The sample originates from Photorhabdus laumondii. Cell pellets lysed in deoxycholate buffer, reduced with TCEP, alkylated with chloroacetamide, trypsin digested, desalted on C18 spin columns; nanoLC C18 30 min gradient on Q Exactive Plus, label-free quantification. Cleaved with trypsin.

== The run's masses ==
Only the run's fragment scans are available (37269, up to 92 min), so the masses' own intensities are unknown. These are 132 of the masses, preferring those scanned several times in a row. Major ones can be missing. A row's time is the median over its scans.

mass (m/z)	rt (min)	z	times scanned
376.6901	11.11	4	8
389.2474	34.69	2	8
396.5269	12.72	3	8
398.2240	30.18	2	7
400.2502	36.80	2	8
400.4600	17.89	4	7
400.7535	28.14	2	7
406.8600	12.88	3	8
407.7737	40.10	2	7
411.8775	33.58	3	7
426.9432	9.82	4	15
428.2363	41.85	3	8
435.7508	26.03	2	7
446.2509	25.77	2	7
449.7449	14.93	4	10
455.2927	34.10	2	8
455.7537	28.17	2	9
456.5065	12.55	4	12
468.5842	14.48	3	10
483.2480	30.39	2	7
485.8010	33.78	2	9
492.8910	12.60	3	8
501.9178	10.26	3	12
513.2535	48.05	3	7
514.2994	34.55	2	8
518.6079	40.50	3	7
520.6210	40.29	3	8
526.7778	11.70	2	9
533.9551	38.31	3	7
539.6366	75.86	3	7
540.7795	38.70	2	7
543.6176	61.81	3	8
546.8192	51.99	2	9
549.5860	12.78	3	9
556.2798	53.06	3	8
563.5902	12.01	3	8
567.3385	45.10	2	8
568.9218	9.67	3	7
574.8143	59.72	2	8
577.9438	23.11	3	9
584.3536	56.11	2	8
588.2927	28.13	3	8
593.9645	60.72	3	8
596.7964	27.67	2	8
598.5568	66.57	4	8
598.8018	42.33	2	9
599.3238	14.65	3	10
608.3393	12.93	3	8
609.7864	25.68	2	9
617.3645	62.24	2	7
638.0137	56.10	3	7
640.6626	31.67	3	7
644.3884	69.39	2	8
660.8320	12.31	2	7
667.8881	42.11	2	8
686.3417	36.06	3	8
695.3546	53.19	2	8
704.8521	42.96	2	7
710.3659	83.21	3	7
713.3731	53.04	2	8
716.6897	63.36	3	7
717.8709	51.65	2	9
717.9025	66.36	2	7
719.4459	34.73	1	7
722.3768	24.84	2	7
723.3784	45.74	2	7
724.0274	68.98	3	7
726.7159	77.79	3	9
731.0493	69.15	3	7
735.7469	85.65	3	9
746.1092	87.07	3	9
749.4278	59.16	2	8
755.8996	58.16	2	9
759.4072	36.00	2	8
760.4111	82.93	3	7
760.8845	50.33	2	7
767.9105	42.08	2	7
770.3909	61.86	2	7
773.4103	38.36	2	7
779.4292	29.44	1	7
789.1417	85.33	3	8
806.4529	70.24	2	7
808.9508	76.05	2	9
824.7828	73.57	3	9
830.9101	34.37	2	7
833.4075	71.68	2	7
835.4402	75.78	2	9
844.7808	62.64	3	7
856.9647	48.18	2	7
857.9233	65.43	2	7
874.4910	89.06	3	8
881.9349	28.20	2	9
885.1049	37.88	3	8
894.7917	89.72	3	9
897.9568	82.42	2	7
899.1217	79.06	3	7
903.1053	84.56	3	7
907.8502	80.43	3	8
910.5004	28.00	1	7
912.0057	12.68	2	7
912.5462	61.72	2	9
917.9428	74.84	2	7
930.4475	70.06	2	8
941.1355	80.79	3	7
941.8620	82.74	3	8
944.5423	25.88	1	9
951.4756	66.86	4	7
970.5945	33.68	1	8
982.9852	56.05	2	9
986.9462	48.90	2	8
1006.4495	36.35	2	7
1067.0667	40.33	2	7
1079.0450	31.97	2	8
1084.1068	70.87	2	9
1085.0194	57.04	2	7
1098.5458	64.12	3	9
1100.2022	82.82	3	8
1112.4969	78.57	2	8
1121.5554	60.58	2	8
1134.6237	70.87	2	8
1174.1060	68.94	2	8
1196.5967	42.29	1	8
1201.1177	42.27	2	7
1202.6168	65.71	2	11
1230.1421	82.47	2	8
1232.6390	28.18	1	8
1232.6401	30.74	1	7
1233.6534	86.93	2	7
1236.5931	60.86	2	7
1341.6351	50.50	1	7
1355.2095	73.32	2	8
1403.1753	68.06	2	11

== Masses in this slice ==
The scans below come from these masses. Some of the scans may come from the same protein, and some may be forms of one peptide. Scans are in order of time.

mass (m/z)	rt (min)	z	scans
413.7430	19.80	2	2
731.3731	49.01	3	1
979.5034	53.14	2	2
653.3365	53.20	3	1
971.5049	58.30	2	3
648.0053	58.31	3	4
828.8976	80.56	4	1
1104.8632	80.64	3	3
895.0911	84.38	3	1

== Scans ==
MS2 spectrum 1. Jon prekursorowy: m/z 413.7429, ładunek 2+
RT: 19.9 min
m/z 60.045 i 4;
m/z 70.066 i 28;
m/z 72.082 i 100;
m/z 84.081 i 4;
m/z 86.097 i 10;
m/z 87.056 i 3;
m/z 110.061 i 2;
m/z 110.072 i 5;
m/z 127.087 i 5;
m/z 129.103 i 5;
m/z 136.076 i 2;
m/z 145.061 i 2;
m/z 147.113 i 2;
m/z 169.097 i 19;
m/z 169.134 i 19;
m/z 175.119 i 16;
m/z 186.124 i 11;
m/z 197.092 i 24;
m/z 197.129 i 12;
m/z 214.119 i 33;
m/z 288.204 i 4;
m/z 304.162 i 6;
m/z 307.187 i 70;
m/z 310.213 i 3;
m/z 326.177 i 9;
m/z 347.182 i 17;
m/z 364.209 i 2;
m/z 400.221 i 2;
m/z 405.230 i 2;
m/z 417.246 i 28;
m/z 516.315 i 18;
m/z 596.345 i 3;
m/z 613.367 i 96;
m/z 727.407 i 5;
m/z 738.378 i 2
Peak assignments: 175.119 is y1 +R | 304.162 is y2 +E | 417.246 is y3 +L | 516.315 is y4 +V | 613.367 is y5 +P | 307.187 is y5(2+) | 727.407 is y6 +N | 364.209 is y6(2+) | 214.119 is b2 +VN | 400.221 is y3-NH3 | 596.345 is y5-NH3 | 197.092 is b2-NH3 | 186.124 is a2 | 405.230 is p-NH3(2+) | 169.134 is internal PV-CO | 197.129 is internal PV | 310.213 is internal PVL | 70.066 is imm P | 72.082 is imm V | 86.097 is imm L/I | 87.056 is imm N
Likeliest peptide: VNPVLER
Estimated probability: 99%

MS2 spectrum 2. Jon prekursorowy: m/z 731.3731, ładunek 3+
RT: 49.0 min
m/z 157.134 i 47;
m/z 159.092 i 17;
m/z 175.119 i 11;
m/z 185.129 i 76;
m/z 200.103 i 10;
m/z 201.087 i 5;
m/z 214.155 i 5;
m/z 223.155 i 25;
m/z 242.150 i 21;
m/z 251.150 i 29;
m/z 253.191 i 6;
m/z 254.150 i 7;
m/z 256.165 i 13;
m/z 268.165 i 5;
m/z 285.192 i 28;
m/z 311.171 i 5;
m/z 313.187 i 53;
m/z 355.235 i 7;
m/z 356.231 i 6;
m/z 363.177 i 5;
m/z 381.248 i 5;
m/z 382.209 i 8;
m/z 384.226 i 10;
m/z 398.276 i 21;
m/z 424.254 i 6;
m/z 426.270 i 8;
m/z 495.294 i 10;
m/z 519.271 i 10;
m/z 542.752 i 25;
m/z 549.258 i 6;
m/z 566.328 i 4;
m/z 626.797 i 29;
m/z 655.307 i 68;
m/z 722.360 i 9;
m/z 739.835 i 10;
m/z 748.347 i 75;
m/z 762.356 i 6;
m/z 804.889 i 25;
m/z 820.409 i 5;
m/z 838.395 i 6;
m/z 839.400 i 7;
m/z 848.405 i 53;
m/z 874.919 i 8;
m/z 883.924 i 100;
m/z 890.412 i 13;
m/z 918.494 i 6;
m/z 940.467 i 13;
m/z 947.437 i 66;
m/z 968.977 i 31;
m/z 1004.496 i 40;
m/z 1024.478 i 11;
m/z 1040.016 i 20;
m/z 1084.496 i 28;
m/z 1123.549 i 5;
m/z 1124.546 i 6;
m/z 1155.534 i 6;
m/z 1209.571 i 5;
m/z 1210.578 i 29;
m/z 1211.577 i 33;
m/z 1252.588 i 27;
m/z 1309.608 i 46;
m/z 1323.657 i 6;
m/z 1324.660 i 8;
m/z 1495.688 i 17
Peak assignments: 175.119 is y1 +R | 519.271 is y4 +AC(cam)L | 762.356 is y6 +NE | 890.412 is y8 +GA | 947.437 is y9 +G | 1084.496 is y10 +H | 542.752 is y10(2+) | 1155.534 is y11 +A | 1252.588 is y12 +P | 626.797 is y12(2+) | 1309.608 is y13 +G | 655.307 is y13(2+) | 1495.688 is y14 +W | 748.347 is y14(2+) | 804.889 is y15(2+) +L | 848.405 is y16(2+) +S | 883.924 is y17(2+) +A | 940.467 is y18(2+) +I | 968.977 is y19(2+) +G | 1004.496 is y20(2+) +A | 1040.016 is y21(2+) +A | 185.129 is b2 +IA | 256.165 is b3 +A | 313.187 is b4 +G | 426.270 is b5 +I | 739.835 is y14-NH3(2+) | 839.400 is y16-H2O(2+) | 874.919 is y17-H2O(2+) | 566.328 is b7-H2O | 157.134 is a2 | 285.192 is a4 | 398.276 is a5 | 200.103 is internal AAG | 201.087 is internal EA | 242.150 is internal AGI | 363.177 is internal GPAH | 159.092 is imm W
Likeliest peptide: IAAGIASLWGPAHGGANEAC(cam)LR
Estimated probability: 99%

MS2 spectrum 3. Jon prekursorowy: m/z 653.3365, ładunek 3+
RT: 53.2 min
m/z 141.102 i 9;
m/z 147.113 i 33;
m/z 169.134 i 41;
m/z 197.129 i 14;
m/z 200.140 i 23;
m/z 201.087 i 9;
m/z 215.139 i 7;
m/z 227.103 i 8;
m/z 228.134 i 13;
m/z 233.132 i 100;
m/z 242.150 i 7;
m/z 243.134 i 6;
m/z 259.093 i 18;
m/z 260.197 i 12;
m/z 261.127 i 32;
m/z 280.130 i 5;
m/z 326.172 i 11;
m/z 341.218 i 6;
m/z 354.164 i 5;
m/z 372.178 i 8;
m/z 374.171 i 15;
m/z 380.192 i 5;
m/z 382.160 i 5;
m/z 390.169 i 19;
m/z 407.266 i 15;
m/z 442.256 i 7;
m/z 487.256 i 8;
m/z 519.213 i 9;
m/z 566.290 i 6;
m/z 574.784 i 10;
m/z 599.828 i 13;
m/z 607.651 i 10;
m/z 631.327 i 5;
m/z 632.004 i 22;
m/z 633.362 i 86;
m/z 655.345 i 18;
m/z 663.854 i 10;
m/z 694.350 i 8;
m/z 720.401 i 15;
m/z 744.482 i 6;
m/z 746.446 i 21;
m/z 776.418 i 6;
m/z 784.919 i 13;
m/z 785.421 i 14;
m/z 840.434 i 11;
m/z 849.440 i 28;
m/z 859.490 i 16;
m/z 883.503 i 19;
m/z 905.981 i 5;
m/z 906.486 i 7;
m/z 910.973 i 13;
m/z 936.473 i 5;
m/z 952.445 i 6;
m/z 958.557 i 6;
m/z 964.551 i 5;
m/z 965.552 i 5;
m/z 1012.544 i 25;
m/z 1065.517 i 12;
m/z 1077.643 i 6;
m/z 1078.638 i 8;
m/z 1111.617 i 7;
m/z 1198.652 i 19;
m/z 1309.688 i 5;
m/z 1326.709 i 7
Peak assignments: 147.113 is y1 +K | 260.197 is y2 +I | 407.266 is y3 +F | 633.362 is y5 +PE | 746.446 is y6 +I | 883.503 is y7 +H | 442.256 is y7(2+) | 1012.544 is y8 +E | 1111.617 is y9 +V | 1198.652 is y10 +S | 599.828 is y10(2+) | 1326.709 is y11 +Q | 663.854 is y11(2+) | 720.401 is y12(2+) +I | 784.919 is y13(2+) +E | 849.440 is y14(2+) +E | 905.981 is y15(2+) +L | 261.127 is b2 +M(ox)L | 390.169 is b3 +E | 519.213 is b4 +E | 1309.688 is y11-NH3 | 655.345 is y11-NH3(2+) | 840.434 is y14-H2O(2+) | 197.129 is b2-CH4SO | 326.172 is b3-CH4SO | 233.132 is a2 | 632.004 is p-CH4SO(3+) | 215.139 is internal LE-CO | 227.103 is internal PE | 242.150 is internal IQ | 243.134 is internal LE | 259.093 is internal EE | 354.164 is internal LEE-H2O | 372.178 is internal LEE | 374.171 is internal PEF | 380.192 is internal EHI | 487.256 is internal IPEF | 785.421 is y13(2+) 13C | 906.486 is y15(2+) 13C
Likeliest peptide: M(ox)LEEIQSVEHIPEFIK
Estimated probability: 99%

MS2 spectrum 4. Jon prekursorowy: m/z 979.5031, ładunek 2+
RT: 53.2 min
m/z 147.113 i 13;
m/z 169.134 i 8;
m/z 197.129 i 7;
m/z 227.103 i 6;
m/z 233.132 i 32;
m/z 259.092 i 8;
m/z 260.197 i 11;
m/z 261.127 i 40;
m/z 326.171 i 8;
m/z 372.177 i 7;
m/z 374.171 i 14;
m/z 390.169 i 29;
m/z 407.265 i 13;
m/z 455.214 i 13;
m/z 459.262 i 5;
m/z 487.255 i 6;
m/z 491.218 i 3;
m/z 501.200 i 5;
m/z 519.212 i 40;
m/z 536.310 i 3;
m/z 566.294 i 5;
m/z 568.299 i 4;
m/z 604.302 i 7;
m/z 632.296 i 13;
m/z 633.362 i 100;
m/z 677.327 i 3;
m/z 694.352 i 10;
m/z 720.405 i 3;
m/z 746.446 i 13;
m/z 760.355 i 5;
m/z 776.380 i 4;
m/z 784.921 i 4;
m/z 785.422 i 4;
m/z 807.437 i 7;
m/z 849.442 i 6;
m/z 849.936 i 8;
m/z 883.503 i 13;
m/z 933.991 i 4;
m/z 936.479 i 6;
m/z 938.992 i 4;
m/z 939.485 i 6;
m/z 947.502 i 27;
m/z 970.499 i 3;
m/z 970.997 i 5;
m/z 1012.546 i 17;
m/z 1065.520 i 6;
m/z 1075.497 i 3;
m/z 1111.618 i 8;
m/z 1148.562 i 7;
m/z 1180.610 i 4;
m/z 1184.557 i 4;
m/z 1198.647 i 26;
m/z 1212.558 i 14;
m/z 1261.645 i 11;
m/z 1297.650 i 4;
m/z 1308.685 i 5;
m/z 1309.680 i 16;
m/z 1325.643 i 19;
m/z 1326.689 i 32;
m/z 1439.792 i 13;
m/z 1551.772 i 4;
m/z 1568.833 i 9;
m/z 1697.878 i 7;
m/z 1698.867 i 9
The same neutral mass as scan 3, in a different charge state and at about the same time. The peaks in common include scan 3's y6, y7, y8, y9, y10, y12(2+), y13(2+) and y14(2+).
Peak assignments: 147.113 is y1 +K | 260.197 is y2 +I | 407.265 is y3 +F | 536.310 is y4 +E | 633.362 is y5 +P | 746.446 is y6 +I | 883.503 is y7 +H | 1012.546 is y8 +E | 1111.618 is y9 +V | 1198.647 is y10 +S | 1439.792 is y12 +IQ | 720.405 is y12(2+) | 1568.833 is y13 +E | 784.921 is y13(2+) | 1697.878 is y14 +E | 849.442 is y14(2+) | 261.127 is b2 +M(ox)L | 390.169 is b3 +E | 519.212 is b4 +E | 632.296 is b5 +I | 760.355 is b6 +Q | 1075.497 is b9 +SVE | 1212.558 is b10 +H | 1325.643 is b11 +I | 1308.685 is y11-H2O | 1309.680 is y11-NH3 | 197.129 is b2-CH4SO | 326.171 is b3-CH4SO | 455.214 is b4-CH4SO | 501.200 is b4-H2O | 568.299 is b5-CH4SO | 1148.562 is b10-CH4SO | 1261.645 is b11-CH4SO | 233.132 is a2 | 491.218 is a4 | 604.302 is a5 | 1184.557 is a10 | 1297.650 is a11 | 947.502 is p-CH4SO(2+) | 970.499 is p-H2O(2+) | 970.997 is p-NH3(2+) | 227.103 is internal PE | 259.092 is internal EE | 372.177 is internal LEE | 374.171 is internal PEF | 487.255 is internal IPEF | 785.422 is y13(2+) 13C | 849.936 is y14(2+) 13C | 1698.867 is y14 13C
Likeliest peptide: M(ox)LEEIQSVEHIPEFIK
Estimated probability: 99%

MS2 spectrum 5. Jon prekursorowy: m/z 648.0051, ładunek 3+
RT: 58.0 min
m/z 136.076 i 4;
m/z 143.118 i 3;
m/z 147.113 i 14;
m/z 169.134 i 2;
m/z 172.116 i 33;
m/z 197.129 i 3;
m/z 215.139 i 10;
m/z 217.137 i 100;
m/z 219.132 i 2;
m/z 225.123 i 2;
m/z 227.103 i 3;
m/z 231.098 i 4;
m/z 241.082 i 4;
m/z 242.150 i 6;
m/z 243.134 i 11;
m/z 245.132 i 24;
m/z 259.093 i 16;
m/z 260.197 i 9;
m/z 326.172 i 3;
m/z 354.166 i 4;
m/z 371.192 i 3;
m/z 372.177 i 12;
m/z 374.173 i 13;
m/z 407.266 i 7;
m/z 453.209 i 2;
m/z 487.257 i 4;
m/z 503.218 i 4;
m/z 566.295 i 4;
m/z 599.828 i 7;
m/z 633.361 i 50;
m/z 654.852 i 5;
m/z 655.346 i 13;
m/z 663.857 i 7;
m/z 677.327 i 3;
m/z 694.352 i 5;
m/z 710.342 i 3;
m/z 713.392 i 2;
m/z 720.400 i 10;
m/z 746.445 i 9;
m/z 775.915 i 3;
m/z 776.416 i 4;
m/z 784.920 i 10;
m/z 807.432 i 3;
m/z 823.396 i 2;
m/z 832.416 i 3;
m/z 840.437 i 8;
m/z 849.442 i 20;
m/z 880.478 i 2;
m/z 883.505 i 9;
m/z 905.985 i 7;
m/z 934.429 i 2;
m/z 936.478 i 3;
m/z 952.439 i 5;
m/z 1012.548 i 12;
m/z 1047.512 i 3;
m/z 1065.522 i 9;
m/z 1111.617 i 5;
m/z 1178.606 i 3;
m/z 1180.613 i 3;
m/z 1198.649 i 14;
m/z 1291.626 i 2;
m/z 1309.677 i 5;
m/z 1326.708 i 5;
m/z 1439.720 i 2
Compared with scan 3, this peptide measures about 15.99 Da lighter. The peaks in common include scan 3's y10, y10(2+), y11, y11(2+), y12(2+), y13(2+), y14(2+) and y15(2+). Shifted by that mass: that scan's b2 to 245.132, b3 to 374.173, b4 to 503.218.
Peak assignments: 147.113 is y1 +K | 260.197 is y2 +I | 407.266 is y3 +F | 633.361 is y5 +PE | 746.445 is y6 +I | 883.505 is y7 +H | 1012.548 is y8 +E | 1111.617 is y9 +V | 1198.649 is y10 +S | 599.828 is y10(2+) | 1326.708 is y11 +Q | 663.857 is y11(2+) | 720.400 is y12(2+) +I | 784.920 is y13(2+) +E | 849.442 is y14(2+) +E | 905.985 is y15(2+) +L | 245.132 is b2 +ML | 374.173 is b3 +E | 503.218 is b4 +E | 654.852 is y11-H2O(2+) | 775.915 is y13-H2O(2+) | 840.437 is y14-H2O(2+) | 1291.626 is b11-H2O | 217.137 is a2 | 215.139 is internal LE-CO | 225.123 is internal LE-H2O | 227.103 is internal PE | 231.098 is internal EE-CO | 241.082 is internal EE-H2O | 242.150 is internal IQ | 243.134 is internal LE | 259.093 is internal EE | 354.166 is internal LEE-H2O | 371.192 is internal EIQ | 372.177 is internal LEE | 453.209 is internal SVEH | 487.257 is internal IPEF | 776.416 is y13-H2O(2+) 13C
Likeliest peptide: MLEEIQSVEHIPEFIK
Estimated probability: 99%

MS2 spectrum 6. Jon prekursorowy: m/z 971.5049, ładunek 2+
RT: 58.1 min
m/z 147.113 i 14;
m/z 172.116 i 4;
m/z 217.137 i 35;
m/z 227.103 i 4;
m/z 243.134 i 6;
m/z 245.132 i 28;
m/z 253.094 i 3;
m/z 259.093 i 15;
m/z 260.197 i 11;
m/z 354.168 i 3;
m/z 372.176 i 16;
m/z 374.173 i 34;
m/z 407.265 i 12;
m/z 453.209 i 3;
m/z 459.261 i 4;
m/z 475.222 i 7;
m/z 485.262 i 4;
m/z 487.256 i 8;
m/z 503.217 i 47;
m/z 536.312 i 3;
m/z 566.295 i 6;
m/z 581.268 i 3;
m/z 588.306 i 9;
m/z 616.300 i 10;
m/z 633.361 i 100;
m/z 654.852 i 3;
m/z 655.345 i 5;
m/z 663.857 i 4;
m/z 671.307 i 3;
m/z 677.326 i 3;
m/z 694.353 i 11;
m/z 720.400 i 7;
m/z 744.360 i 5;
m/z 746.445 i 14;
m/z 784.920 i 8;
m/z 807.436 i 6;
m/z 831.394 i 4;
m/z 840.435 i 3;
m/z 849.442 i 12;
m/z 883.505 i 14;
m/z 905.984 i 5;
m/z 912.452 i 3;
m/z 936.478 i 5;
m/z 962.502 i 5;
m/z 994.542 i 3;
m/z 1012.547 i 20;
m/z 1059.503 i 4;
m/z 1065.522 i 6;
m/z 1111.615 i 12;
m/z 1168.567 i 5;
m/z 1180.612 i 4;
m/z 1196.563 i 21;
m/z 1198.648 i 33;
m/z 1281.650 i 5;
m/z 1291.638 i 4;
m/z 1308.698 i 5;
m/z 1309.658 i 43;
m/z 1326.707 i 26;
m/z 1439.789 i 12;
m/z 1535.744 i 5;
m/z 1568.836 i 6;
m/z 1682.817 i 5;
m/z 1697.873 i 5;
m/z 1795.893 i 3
The same neutral mass as scan 5, at another charge and at about the same time. Recurring here: that scan's y9, y10, y11, y11(2+), y12(2+), y13(2+), y14(2+) and y15(2+).
Peak assignments: 147.113 is y1 +K | 260.197 is y2 +I | 407.265 is y3 +F | 536.312 is y4 +E | 633.361 is y5 +P | 746.445 is y6 +I | 883.505 is y7 +H | 1012.547 is y8 +E | 1111.615 is y9 +V | 1198.648 is y10 +S | 1326.707 is y11 +Q | 663.857 is y11(2+) | 1439.789 is y12 +I | 720.400 is y12(2+) | 1568.836 is y13 +E | 784.920 is y13(2+) | 1697.873 is y14 +E | 849.442 is y14(2+) | 905.984 is y15(2+) +L | 245.132 is b2 +ML | 374.173 is b3 +E | 503.217 is b4 +E | 616.300 is b5 +I | 744.360 is b6 +Q | 831.394 is b7 +S | 1059.503 is b9 +VE | 1196.563 is b10 +H | 1309.658 is b11 +I | 1535.744 is b13 +PE | 1682.817 is b14 +F | 1795.893 is b15 +I | 994.542 is y8-H2O | 1308.698 is y11-H2O | 654.852 is y11-H2O(2+) | 840.435 is y14-H2O(2+) | 912.452 is b8-H2O | 1291.638 is b11-H2O | 217.137 is a2 | 475.222 is a4 | 588.306 is a5 | 1168.567 is a10 | 1281.650 is a11 | 962.502 is p-H2O(2+) | 227.103 is internal PE | 243.134 is internal LE | 259.093 is internal EE | 354.168 is internal LEE-H2O | 372.176 is internal LEE | 453.209 is internal SVEH | 485.262 is internal LEEI | 487.256 is internal IPEF
Likeliest peptide: MLEEIQSVEHIPEFIK
Estimated probability: 99%

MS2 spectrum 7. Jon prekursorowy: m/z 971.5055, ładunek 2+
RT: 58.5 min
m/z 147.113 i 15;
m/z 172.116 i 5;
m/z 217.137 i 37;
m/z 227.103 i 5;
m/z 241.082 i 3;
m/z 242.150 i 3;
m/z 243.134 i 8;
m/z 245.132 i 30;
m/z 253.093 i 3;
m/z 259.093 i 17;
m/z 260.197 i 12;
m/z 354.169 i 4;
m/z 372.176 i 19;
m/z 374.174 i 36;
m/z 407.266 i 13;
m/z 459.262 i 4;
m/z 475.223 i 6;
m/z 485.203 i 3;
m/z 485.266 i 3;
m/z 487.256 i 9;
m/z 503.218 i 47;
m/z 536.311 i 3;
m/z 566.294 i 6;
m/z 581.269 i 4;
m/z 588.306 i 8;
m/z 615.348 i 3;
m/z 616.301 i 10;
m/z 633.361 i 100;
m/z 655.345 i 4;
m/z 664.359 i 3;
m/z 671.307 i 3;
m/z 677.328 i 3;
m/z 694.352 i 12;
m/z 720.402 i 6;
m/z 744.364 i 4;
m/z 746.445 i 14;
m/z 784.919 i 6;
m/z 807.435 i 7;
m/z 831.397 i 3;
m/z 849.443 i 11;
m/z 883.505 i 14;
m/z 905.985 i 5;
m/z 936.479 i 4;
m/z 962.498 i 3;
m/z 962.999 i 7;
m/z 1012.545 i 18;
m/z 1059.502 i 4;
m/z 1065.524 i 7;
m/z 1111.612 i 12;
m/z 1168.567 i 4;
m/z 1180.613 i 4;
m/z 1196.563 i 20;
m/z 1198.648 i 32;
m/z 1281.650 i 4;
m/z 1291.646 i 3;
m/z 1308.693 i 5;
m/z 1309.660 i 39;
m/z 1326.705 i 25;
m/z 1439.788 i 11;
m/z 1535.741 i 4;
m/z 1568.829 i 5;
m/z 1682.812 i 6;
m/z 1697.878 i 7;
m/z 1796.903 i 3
The same precursor as scan 6 and at about the same time. The peaks in common include scan 6's y11, y12, y12(2+), y13, y13(2+), y14, y14(2+) and y15(2+).
Peak assignments: 147.113 is y1 +K | 260.197 is y2 +I | 407.266 is y3 +F | 536.311 is y4 +E | 633.361 is y5 +P | 746.445 is y6 +I | 883.505 is y7 +H | 1012.545 is y8 +E | 1111.612 is y9 +V | 1198.648 is y10 +S | 1326.705 is y11 +Q | 1439.788 is y12 +I | 720.402 is y12(2+) | 1568.829 is y13 +E | 784.919 is y13(2+) | 1697.878 is y14 +E | 849.443 is y14(2+) | 905.985 is y15(2+) +L | 245.132 is b2 +ML | 374.174 is b3 +E | 503.218 is b4 +E | 616.301 is b5 +I | 744.364 is b6 +Q | 831.397 is b7 +S | 1059.502 is b9 +VE | 1196.563 is b10 +H | 1535.741 is b13 +IPE | 1682.812 is b14 +F | 615.348 is y5-H2O | 1308.693 is y11-H2O | 485.203 is b4-H2O | 1291.646 is b11-H2O | 217.137 is a2 | 475.223 is a4 | 588.306 is a5 | 1168.567 is a10 | 962.498 is p-H2O(2+) | 962.999 is p-NH3(2+) | 227.103 is internal PE | 241.082 is internal EE-H2O | 242.150 is internal IQ | 243.134 is internal LE | 259.093 is internal EE | 354.169 is internal LEE-H2O | 372.176 is internal LEE | 485.266 is internal LEEI | 487.256 is internal IPEF
Likeliest peptide: MLEEIQSVEHIPEFIK
Estimated probability: 99%

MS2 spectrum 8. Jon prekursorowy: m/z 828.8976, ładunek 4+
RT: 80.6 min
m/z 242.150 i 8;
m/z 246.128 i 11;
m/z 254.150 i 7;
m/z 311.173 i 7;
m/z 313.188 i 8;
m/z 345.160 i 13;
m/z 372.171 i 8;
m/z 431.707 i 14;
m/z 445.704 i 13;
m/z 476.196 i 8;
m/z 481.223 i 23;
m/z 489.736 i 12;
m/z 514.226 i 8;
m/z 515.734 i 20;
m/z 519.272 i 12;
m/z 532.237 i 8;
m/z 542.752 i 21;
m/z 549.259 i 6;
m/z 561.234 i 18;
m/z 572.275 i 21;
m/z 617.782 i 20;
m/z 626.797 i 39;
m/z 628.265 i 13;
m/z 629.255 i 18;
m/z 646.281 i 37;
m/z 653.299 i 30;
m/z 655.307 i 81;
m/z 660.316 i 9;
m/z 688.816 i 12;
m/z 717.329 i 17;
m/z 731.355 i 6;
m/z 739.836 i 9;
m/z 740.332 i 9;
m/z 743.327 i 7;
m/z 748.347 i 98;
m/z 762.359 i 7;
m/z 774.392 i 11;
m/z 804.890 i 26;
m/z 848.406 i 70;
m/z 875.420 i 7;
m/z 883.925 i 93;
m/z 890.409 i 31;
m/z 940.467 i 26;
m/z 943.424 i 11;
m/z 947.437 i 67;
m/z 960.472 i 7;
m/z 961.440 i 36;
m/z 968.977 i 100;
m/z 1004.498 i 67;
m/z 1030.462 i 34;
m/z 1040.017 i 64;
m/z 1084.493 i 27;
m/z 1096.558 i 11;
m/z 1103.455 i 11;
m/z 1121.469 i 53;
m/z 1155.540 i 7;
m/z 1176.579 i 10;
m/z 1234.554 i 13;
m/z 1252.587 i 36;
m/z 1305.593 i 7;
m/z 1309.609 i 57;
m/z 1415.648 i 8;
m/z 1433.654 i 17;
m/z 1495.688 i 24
Relative to scan 2, the neutral mass is about 1120.46 Da heavier. Shared peaks include scan 2's y14(2+), y15(2+), y16(2+), y17(2+), y18(2+), y19(2+), y20(2+) and y21(2+). Moved by the same mass: that scan's b2 to 1305.593 (b14 here), b4 to 1433.654 (b16 here).
Peak assignments: 519.272 is y4 | 762.359 is y6 +NE | 947.437 is y9 +GGA | 1084.493 is y10 +H | 542.752 is y10(2+) | 1155.540 is y11 +A | 1252.587 is y12 +P | 626.797 is y12(2+) | 1309.609 is y13 +G | 655.307 is y13(2+) | 1495.688 is y14 +W | 748.347 is y14(2+) | 804.890 is y15(2+) +L | 848.406 is y16(2+) +S | 883.925 is y17(2+) +A | 940.467 is y18(2+) +I | 968.977 is y19(2+) +G | 1004.498 is y20(2+) +A | 1040.017 is y21(2+) +A | 1096.558 is y22(2+) +I | 1176.579 is y23(2+) +C(cam) | 532.237 is b7 | 646.281 is b8 +N | 743.327 is b9 +P | 890.409 is b10 +F | 961.440 is b11 +A | 1121.469 is b12 +C(cam) | 1234.554 is b13 +I | 1305.593 is b14 +A | 1433.654 is b16 +AG | 739.836 is y14-NH3(2+) | 960.472 is y19-NH3(2+) | 514.226 is b7-H2O | 628.265 is b8-H2O | 629.255 is b8-NH3 | 943.424 is b11-H2O | 1103.455 is b12-H2O | 1415.648 is b16-H2O | 242.150 is internal AGI | 313.188 is internal IAAG | 345.160 is internal AC(cam)I | 476.196 is internal PFAC(cam) | 660.316 is internal PFAC(cam)IA | 740.332 is y14-NH3(2+) 13C
Likeliest peptide: TAGSSGANPFAC(cam)IAAGIASLWGPAHGGANEAC(cam)LR
Estimated probability: 99%

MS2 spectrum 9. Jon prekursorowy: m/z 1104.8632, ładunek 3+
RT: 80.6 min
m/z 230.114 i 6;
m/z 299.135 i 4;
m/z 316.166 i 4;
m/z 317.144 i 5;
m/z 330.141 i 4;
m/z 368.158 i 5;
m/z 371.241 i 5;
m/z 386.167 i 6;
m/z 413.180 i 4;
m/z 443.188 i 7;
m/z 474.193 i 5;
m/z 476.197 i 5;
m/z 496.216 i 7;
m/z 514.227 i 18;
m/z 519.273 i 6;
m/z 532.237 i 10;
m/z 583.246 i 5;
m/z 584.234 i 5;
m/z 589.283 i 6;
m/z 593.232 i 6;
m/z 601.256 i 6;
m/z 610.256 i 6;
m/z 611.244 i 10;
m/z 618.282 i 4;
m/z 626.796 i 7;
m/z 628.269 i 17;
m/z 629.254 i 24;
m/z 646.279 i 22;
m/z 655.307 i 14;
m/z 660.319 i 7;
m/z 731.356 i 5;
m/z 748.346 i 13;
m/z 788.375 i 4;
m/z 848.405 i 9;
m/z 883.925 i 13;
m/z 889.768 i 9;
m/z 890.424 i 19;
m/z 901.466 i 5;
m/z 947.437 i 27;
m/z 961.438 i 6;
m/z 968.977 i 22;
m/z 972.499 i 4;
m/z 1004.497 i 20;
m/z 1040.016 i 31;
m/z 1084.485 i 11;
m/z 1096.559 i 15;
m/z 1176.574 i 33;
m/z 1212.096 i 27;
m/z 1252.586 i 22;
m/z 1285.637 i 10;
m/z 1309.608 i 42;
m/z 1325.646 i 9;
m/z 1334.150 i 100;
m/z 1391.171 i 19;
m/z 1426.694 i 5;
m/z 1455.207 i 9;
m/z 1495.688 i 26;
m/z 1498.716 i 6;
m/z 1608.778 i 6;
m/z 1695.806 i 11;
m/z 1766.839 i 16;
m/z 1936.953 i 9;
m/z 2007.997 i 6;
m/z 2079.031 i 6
The same neutral mass as scan 8, at another charge and at about the same time. Shared peaks include scan 8's y14(2+), y16(2+), y17(2+), y19(2+), y20(2+), y21(2+), y22(2+) and y23(2+).
Peak assignments: 519.273 is y4 | 947.437 is y9 | 1252.586 is y12 +PAH | 626.796 is y12(2+) | 1309.608 is y13 +G | 655.307 is y13(2+) | 1495.688 is y14 +W | 748.346 is y14(2+) | 1608.778 is y15 +L | 1695.806 is y16 +S | 848.405 is y16(2+) | 1766.839 is y17 +A | 883.925 is y17(2+) | 1936.953 is y19 +GI | 968.977 is y19(2+) | 2007.997 is y20 +A | 1004.497 is y20(2+) | 2079.031 is y21 +A | 1040.016 is y21(2+) | 1096.559 is y22(2+) +I | 1176.574 is y23(2+) +C(cam) | 1285.637 is y25(2+) +FA | 1334.150 is y26(2+) +P | 1391.171 is y27(2+) +N | 1426.694 is y28(2+) +A | 1455.207 is y29(2+) +G | 1498.716 is y30(2+) +S | 230.114 is b3 +TAG | 317.144 is b4 +S | 532.237 is b7 +SGA | 646.279 is b8 +N | 961.438 is b11 +PFA | 618.282 is y12-NH3(2+) | 1325.646 is y26-NH3(2+) | 299.135 is b4-H2O | 386.167 is b5-H2O | 443.188 is b6-H2O | 514.227 is b7-H2O | 628.269 is b8-H2O | 629.254 is b8-NH3 | 316.166 is internal PFA | 330.141 is internal SGAN | 476.197 is internal PFAC(cam) | 589.283 is internal PFAC(cam)I | 660.319 is internal PFAC(cam)IA
Likeliest peptide: TAGSSGANPFAC(cam)IAAGIASLWGPAHGGANEAC(cam)LR
Estimated probability: 99%

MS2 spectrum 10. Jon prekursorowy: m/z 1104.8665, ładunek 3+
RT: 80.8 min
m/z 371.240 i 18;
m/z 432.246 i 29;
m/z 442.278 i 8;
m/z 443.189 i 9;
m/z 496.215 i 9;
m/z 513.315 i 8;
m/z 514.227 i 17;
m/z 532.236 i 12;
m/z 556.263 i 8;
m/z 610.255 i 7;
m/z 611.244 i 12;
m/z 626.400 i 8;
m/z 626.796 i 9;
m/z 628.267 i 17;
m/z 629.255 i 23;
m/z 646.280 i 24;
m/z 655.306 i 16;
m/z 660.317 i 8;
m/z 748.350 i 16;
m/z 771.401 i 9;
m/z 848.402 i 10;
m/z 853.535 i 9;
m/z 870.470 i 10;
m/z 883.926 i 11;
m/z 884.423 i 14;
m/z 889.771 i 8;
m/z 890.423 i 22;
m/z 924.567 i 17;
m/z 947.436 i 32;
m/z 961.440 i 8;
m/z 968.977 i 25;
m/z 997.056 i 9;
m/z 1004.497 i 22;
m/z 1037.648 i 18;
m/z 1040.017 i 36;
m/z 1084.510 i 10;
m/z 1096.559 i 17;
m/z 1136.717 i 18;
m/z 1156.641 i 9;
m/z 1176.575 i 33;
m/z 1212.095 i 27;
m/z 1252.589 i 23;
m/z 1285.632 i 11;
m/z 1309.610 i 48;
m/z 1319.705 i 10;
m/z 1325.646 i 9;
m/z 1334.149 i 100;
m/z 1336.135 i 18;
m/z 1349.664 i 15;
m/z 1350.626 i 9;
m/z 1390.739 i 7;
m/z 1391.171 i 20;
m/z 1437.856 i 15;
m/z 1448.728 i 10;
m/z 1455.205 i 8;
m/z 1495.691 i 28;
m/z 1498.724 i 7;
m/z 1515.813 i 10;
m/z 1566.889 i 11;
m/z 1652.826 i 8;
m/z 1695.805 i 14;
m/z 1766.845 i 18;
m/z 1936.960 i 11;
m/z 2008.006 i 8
Same precursor as scan 9 and at about the same time. Recurring here: scan 9's y21(2+), y22(2+), y23(2+), y25(2+), y26(2+), y27(2+), y29(2+) and y30(2+).
Peak assignments: 947.436 is y9 | 1084.510 is y10 +H | 1252.589 is y12 +PA | 626.796 is y12(2+) | 1309.610 is y13 +G | 655.306 is y13(2+) | 1495.691 is y14 +W | 748.350 is y14(2+) | 1695.805 is y16 +SL | 848.402 is y16(2+) | 1766.845 is y17 +A | 883.926 is y17(2+) | 1936.960 is y19 +GI | 968.977 is y19(2+) | 2008.006 is y20 +A | 1004.497 is y20(2+) | 1040.017 is y21(2+) +A | 1096.559 is y22(2+) +I | 1176.575 is y23(2+) +C(cam) | 1285.632 is y25(2+) +FA | 1334.149 is y26(2+) +P | 1391.171 is y27(2+) +N | 1455.205 is y29(2+) +GA | 1498.724 is y30(2+) +S | 532.236 is b7 | 646.280 is b8 +N | 961.440 is b11 +PFA | 1212.095 is b26(2+) | 1325.646 is y26-NH3(2+) | 443.189 is b6-H2O | 514.227 is b7-H2O | 628.267 is b8-H2O | 629.255 is b8-NH3 | 660.317 is internal PFAC(cam)IA | 884.423 is y17(2+) 13C
Likeliest peptide: TAGSSGANPFAC(cam)IAAGIASLWGPAHGGANEAC(cam)LR
Estimated probability: 90%

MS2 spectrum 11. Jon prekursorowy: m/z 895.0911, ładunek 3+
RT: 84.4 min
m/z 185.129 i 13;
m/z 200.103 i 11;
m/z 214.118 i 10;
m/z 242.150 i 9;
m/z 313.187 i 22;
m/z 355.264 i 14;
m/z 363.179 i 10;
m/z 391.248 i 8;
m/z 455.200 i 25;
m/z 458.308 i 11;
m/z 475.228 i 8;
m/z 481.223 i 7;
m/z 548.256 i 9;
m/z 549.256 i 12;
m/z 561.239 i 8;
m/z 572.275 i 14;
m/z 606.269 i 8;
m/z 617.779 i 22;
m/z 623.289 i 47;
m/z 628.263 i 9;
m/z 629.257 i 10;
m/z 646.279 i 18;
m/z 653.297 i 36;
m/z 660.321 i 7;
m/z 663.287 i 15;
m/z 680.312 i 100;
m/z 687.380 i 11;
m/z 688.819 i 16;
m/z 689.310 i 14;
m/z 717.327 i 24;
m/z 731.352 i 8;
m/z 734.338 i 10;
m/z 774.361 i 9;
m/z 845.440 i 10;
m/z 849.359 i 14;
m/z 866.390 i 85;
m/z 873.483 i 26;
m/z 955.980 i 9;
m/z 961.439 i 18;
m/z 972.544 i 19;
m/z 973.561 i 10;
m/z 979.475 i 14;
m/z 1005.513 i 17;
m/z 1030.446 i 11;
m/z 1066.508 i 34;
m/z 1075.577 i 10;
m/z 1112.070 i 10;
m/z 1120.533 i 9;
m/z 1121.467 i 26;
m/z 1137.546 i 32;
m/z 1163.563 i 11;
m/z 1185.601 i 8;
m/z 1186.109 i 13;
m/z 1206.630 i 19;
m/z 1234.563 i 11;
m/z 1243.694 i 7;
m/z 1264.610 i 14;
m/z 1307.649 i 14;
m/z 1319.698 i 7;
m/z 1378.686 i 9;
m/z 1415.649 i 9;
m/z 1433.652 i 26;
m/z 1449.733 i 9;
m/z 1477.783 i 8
Compared with scan 8, this peptide measures about 629.31 Da lighter. Recurring here: that scan's b8, b11, b12, b13 and b16. Moved by the same mass: scan 8's y12 to 623.289 (y7 here), y13 to 680.312 (y8 here), y14 to 866.390 (y9 here).
Peak assignments: 455.200 is y5 | 623.289 is y7 +PA | 680.312 is y8 +G | 866.390 is y9 +W | 979.475 is y10 +L | 1066.508 is y11 +S | 1137.546 is y12 +A | 1307.649 is y14 +GI | 1378.686 is y15 +A | 1449.733 is y16 +A | 646.279 is b8 | 961.439 is b11 +PFA | 1121.467 is b12 +C(cam) | 1234.563 is b13 +I | 1433.652 is b16 +AAG | 606.269 is y7-NH3 | 663.287 is y8-NH3 | 849.359 is y9-NH3 | 628.263 is b8-H2O | 629.257 is b8-NH3 | 1415.649 is b16-H2O | 185.129 is internal IA | 200.103 is internal AAG | 242.150 is internal AGI | 313.187 is internal IAAG | 363.179 is internal GPAH | 660.321 is internal PFAC(cam)IA
Likeliest peptide: TAGSSGANPFAC(cam)IAAGIASLWGPAHGGAN
Estimated probability: 99%

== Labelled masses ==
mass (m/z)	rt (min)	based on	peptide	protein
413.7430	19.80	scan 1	VNPVLER	Citrate synthase (A0A6L9JJ64)
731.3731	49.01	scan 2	IAAGIASLWGPAHGGANEAC(cam)LR	Citrate synthase (A0A6L9JJ64)
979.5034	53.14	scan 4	M(ox)LEEIQSVEHIPEFIK	Citrate synthase (A0A6L9JJ64)
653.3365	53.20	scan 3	M(ox)LEEIQSVEHIPEFIK	Citrate synthase (A0A6L9JJ64)
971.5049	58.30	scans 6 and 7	MLEEIQSVEHIPEFIK	Citrate synthase (A0A6L9JJ64)
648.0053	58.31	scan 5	MLEEIQSVEHIPEFIK	Citrate synthase (A0A6L9JJ64)
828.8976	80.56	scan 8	TAGSSGANPFAC(cam)IAAGIASLWGPAHGGANEAC(cam)LR	Citrate synthase (A0A6L9JJ64)
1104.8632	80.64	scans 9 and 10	TAGSSGANPFAC(cam)IAAGIASLWGPAHGGANEAC(cam)LR	Citrate synthase (A0A6L9JJ64)
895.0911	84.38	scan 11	TAGSSGANPFAC(cam)IAAGIASLWGPAHGGAN	Citrate synthase (A0A6L9JJ64)

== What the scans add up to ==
- Scans 1, 2, 3, 4, 5, 6, 7, 8, 9, 10 and 11: 5 peptides of Citrate synthase (GPY51_02795, A0A6L9JJ64). These scans cover residues 212-218 and 241-290 of its 427 residues.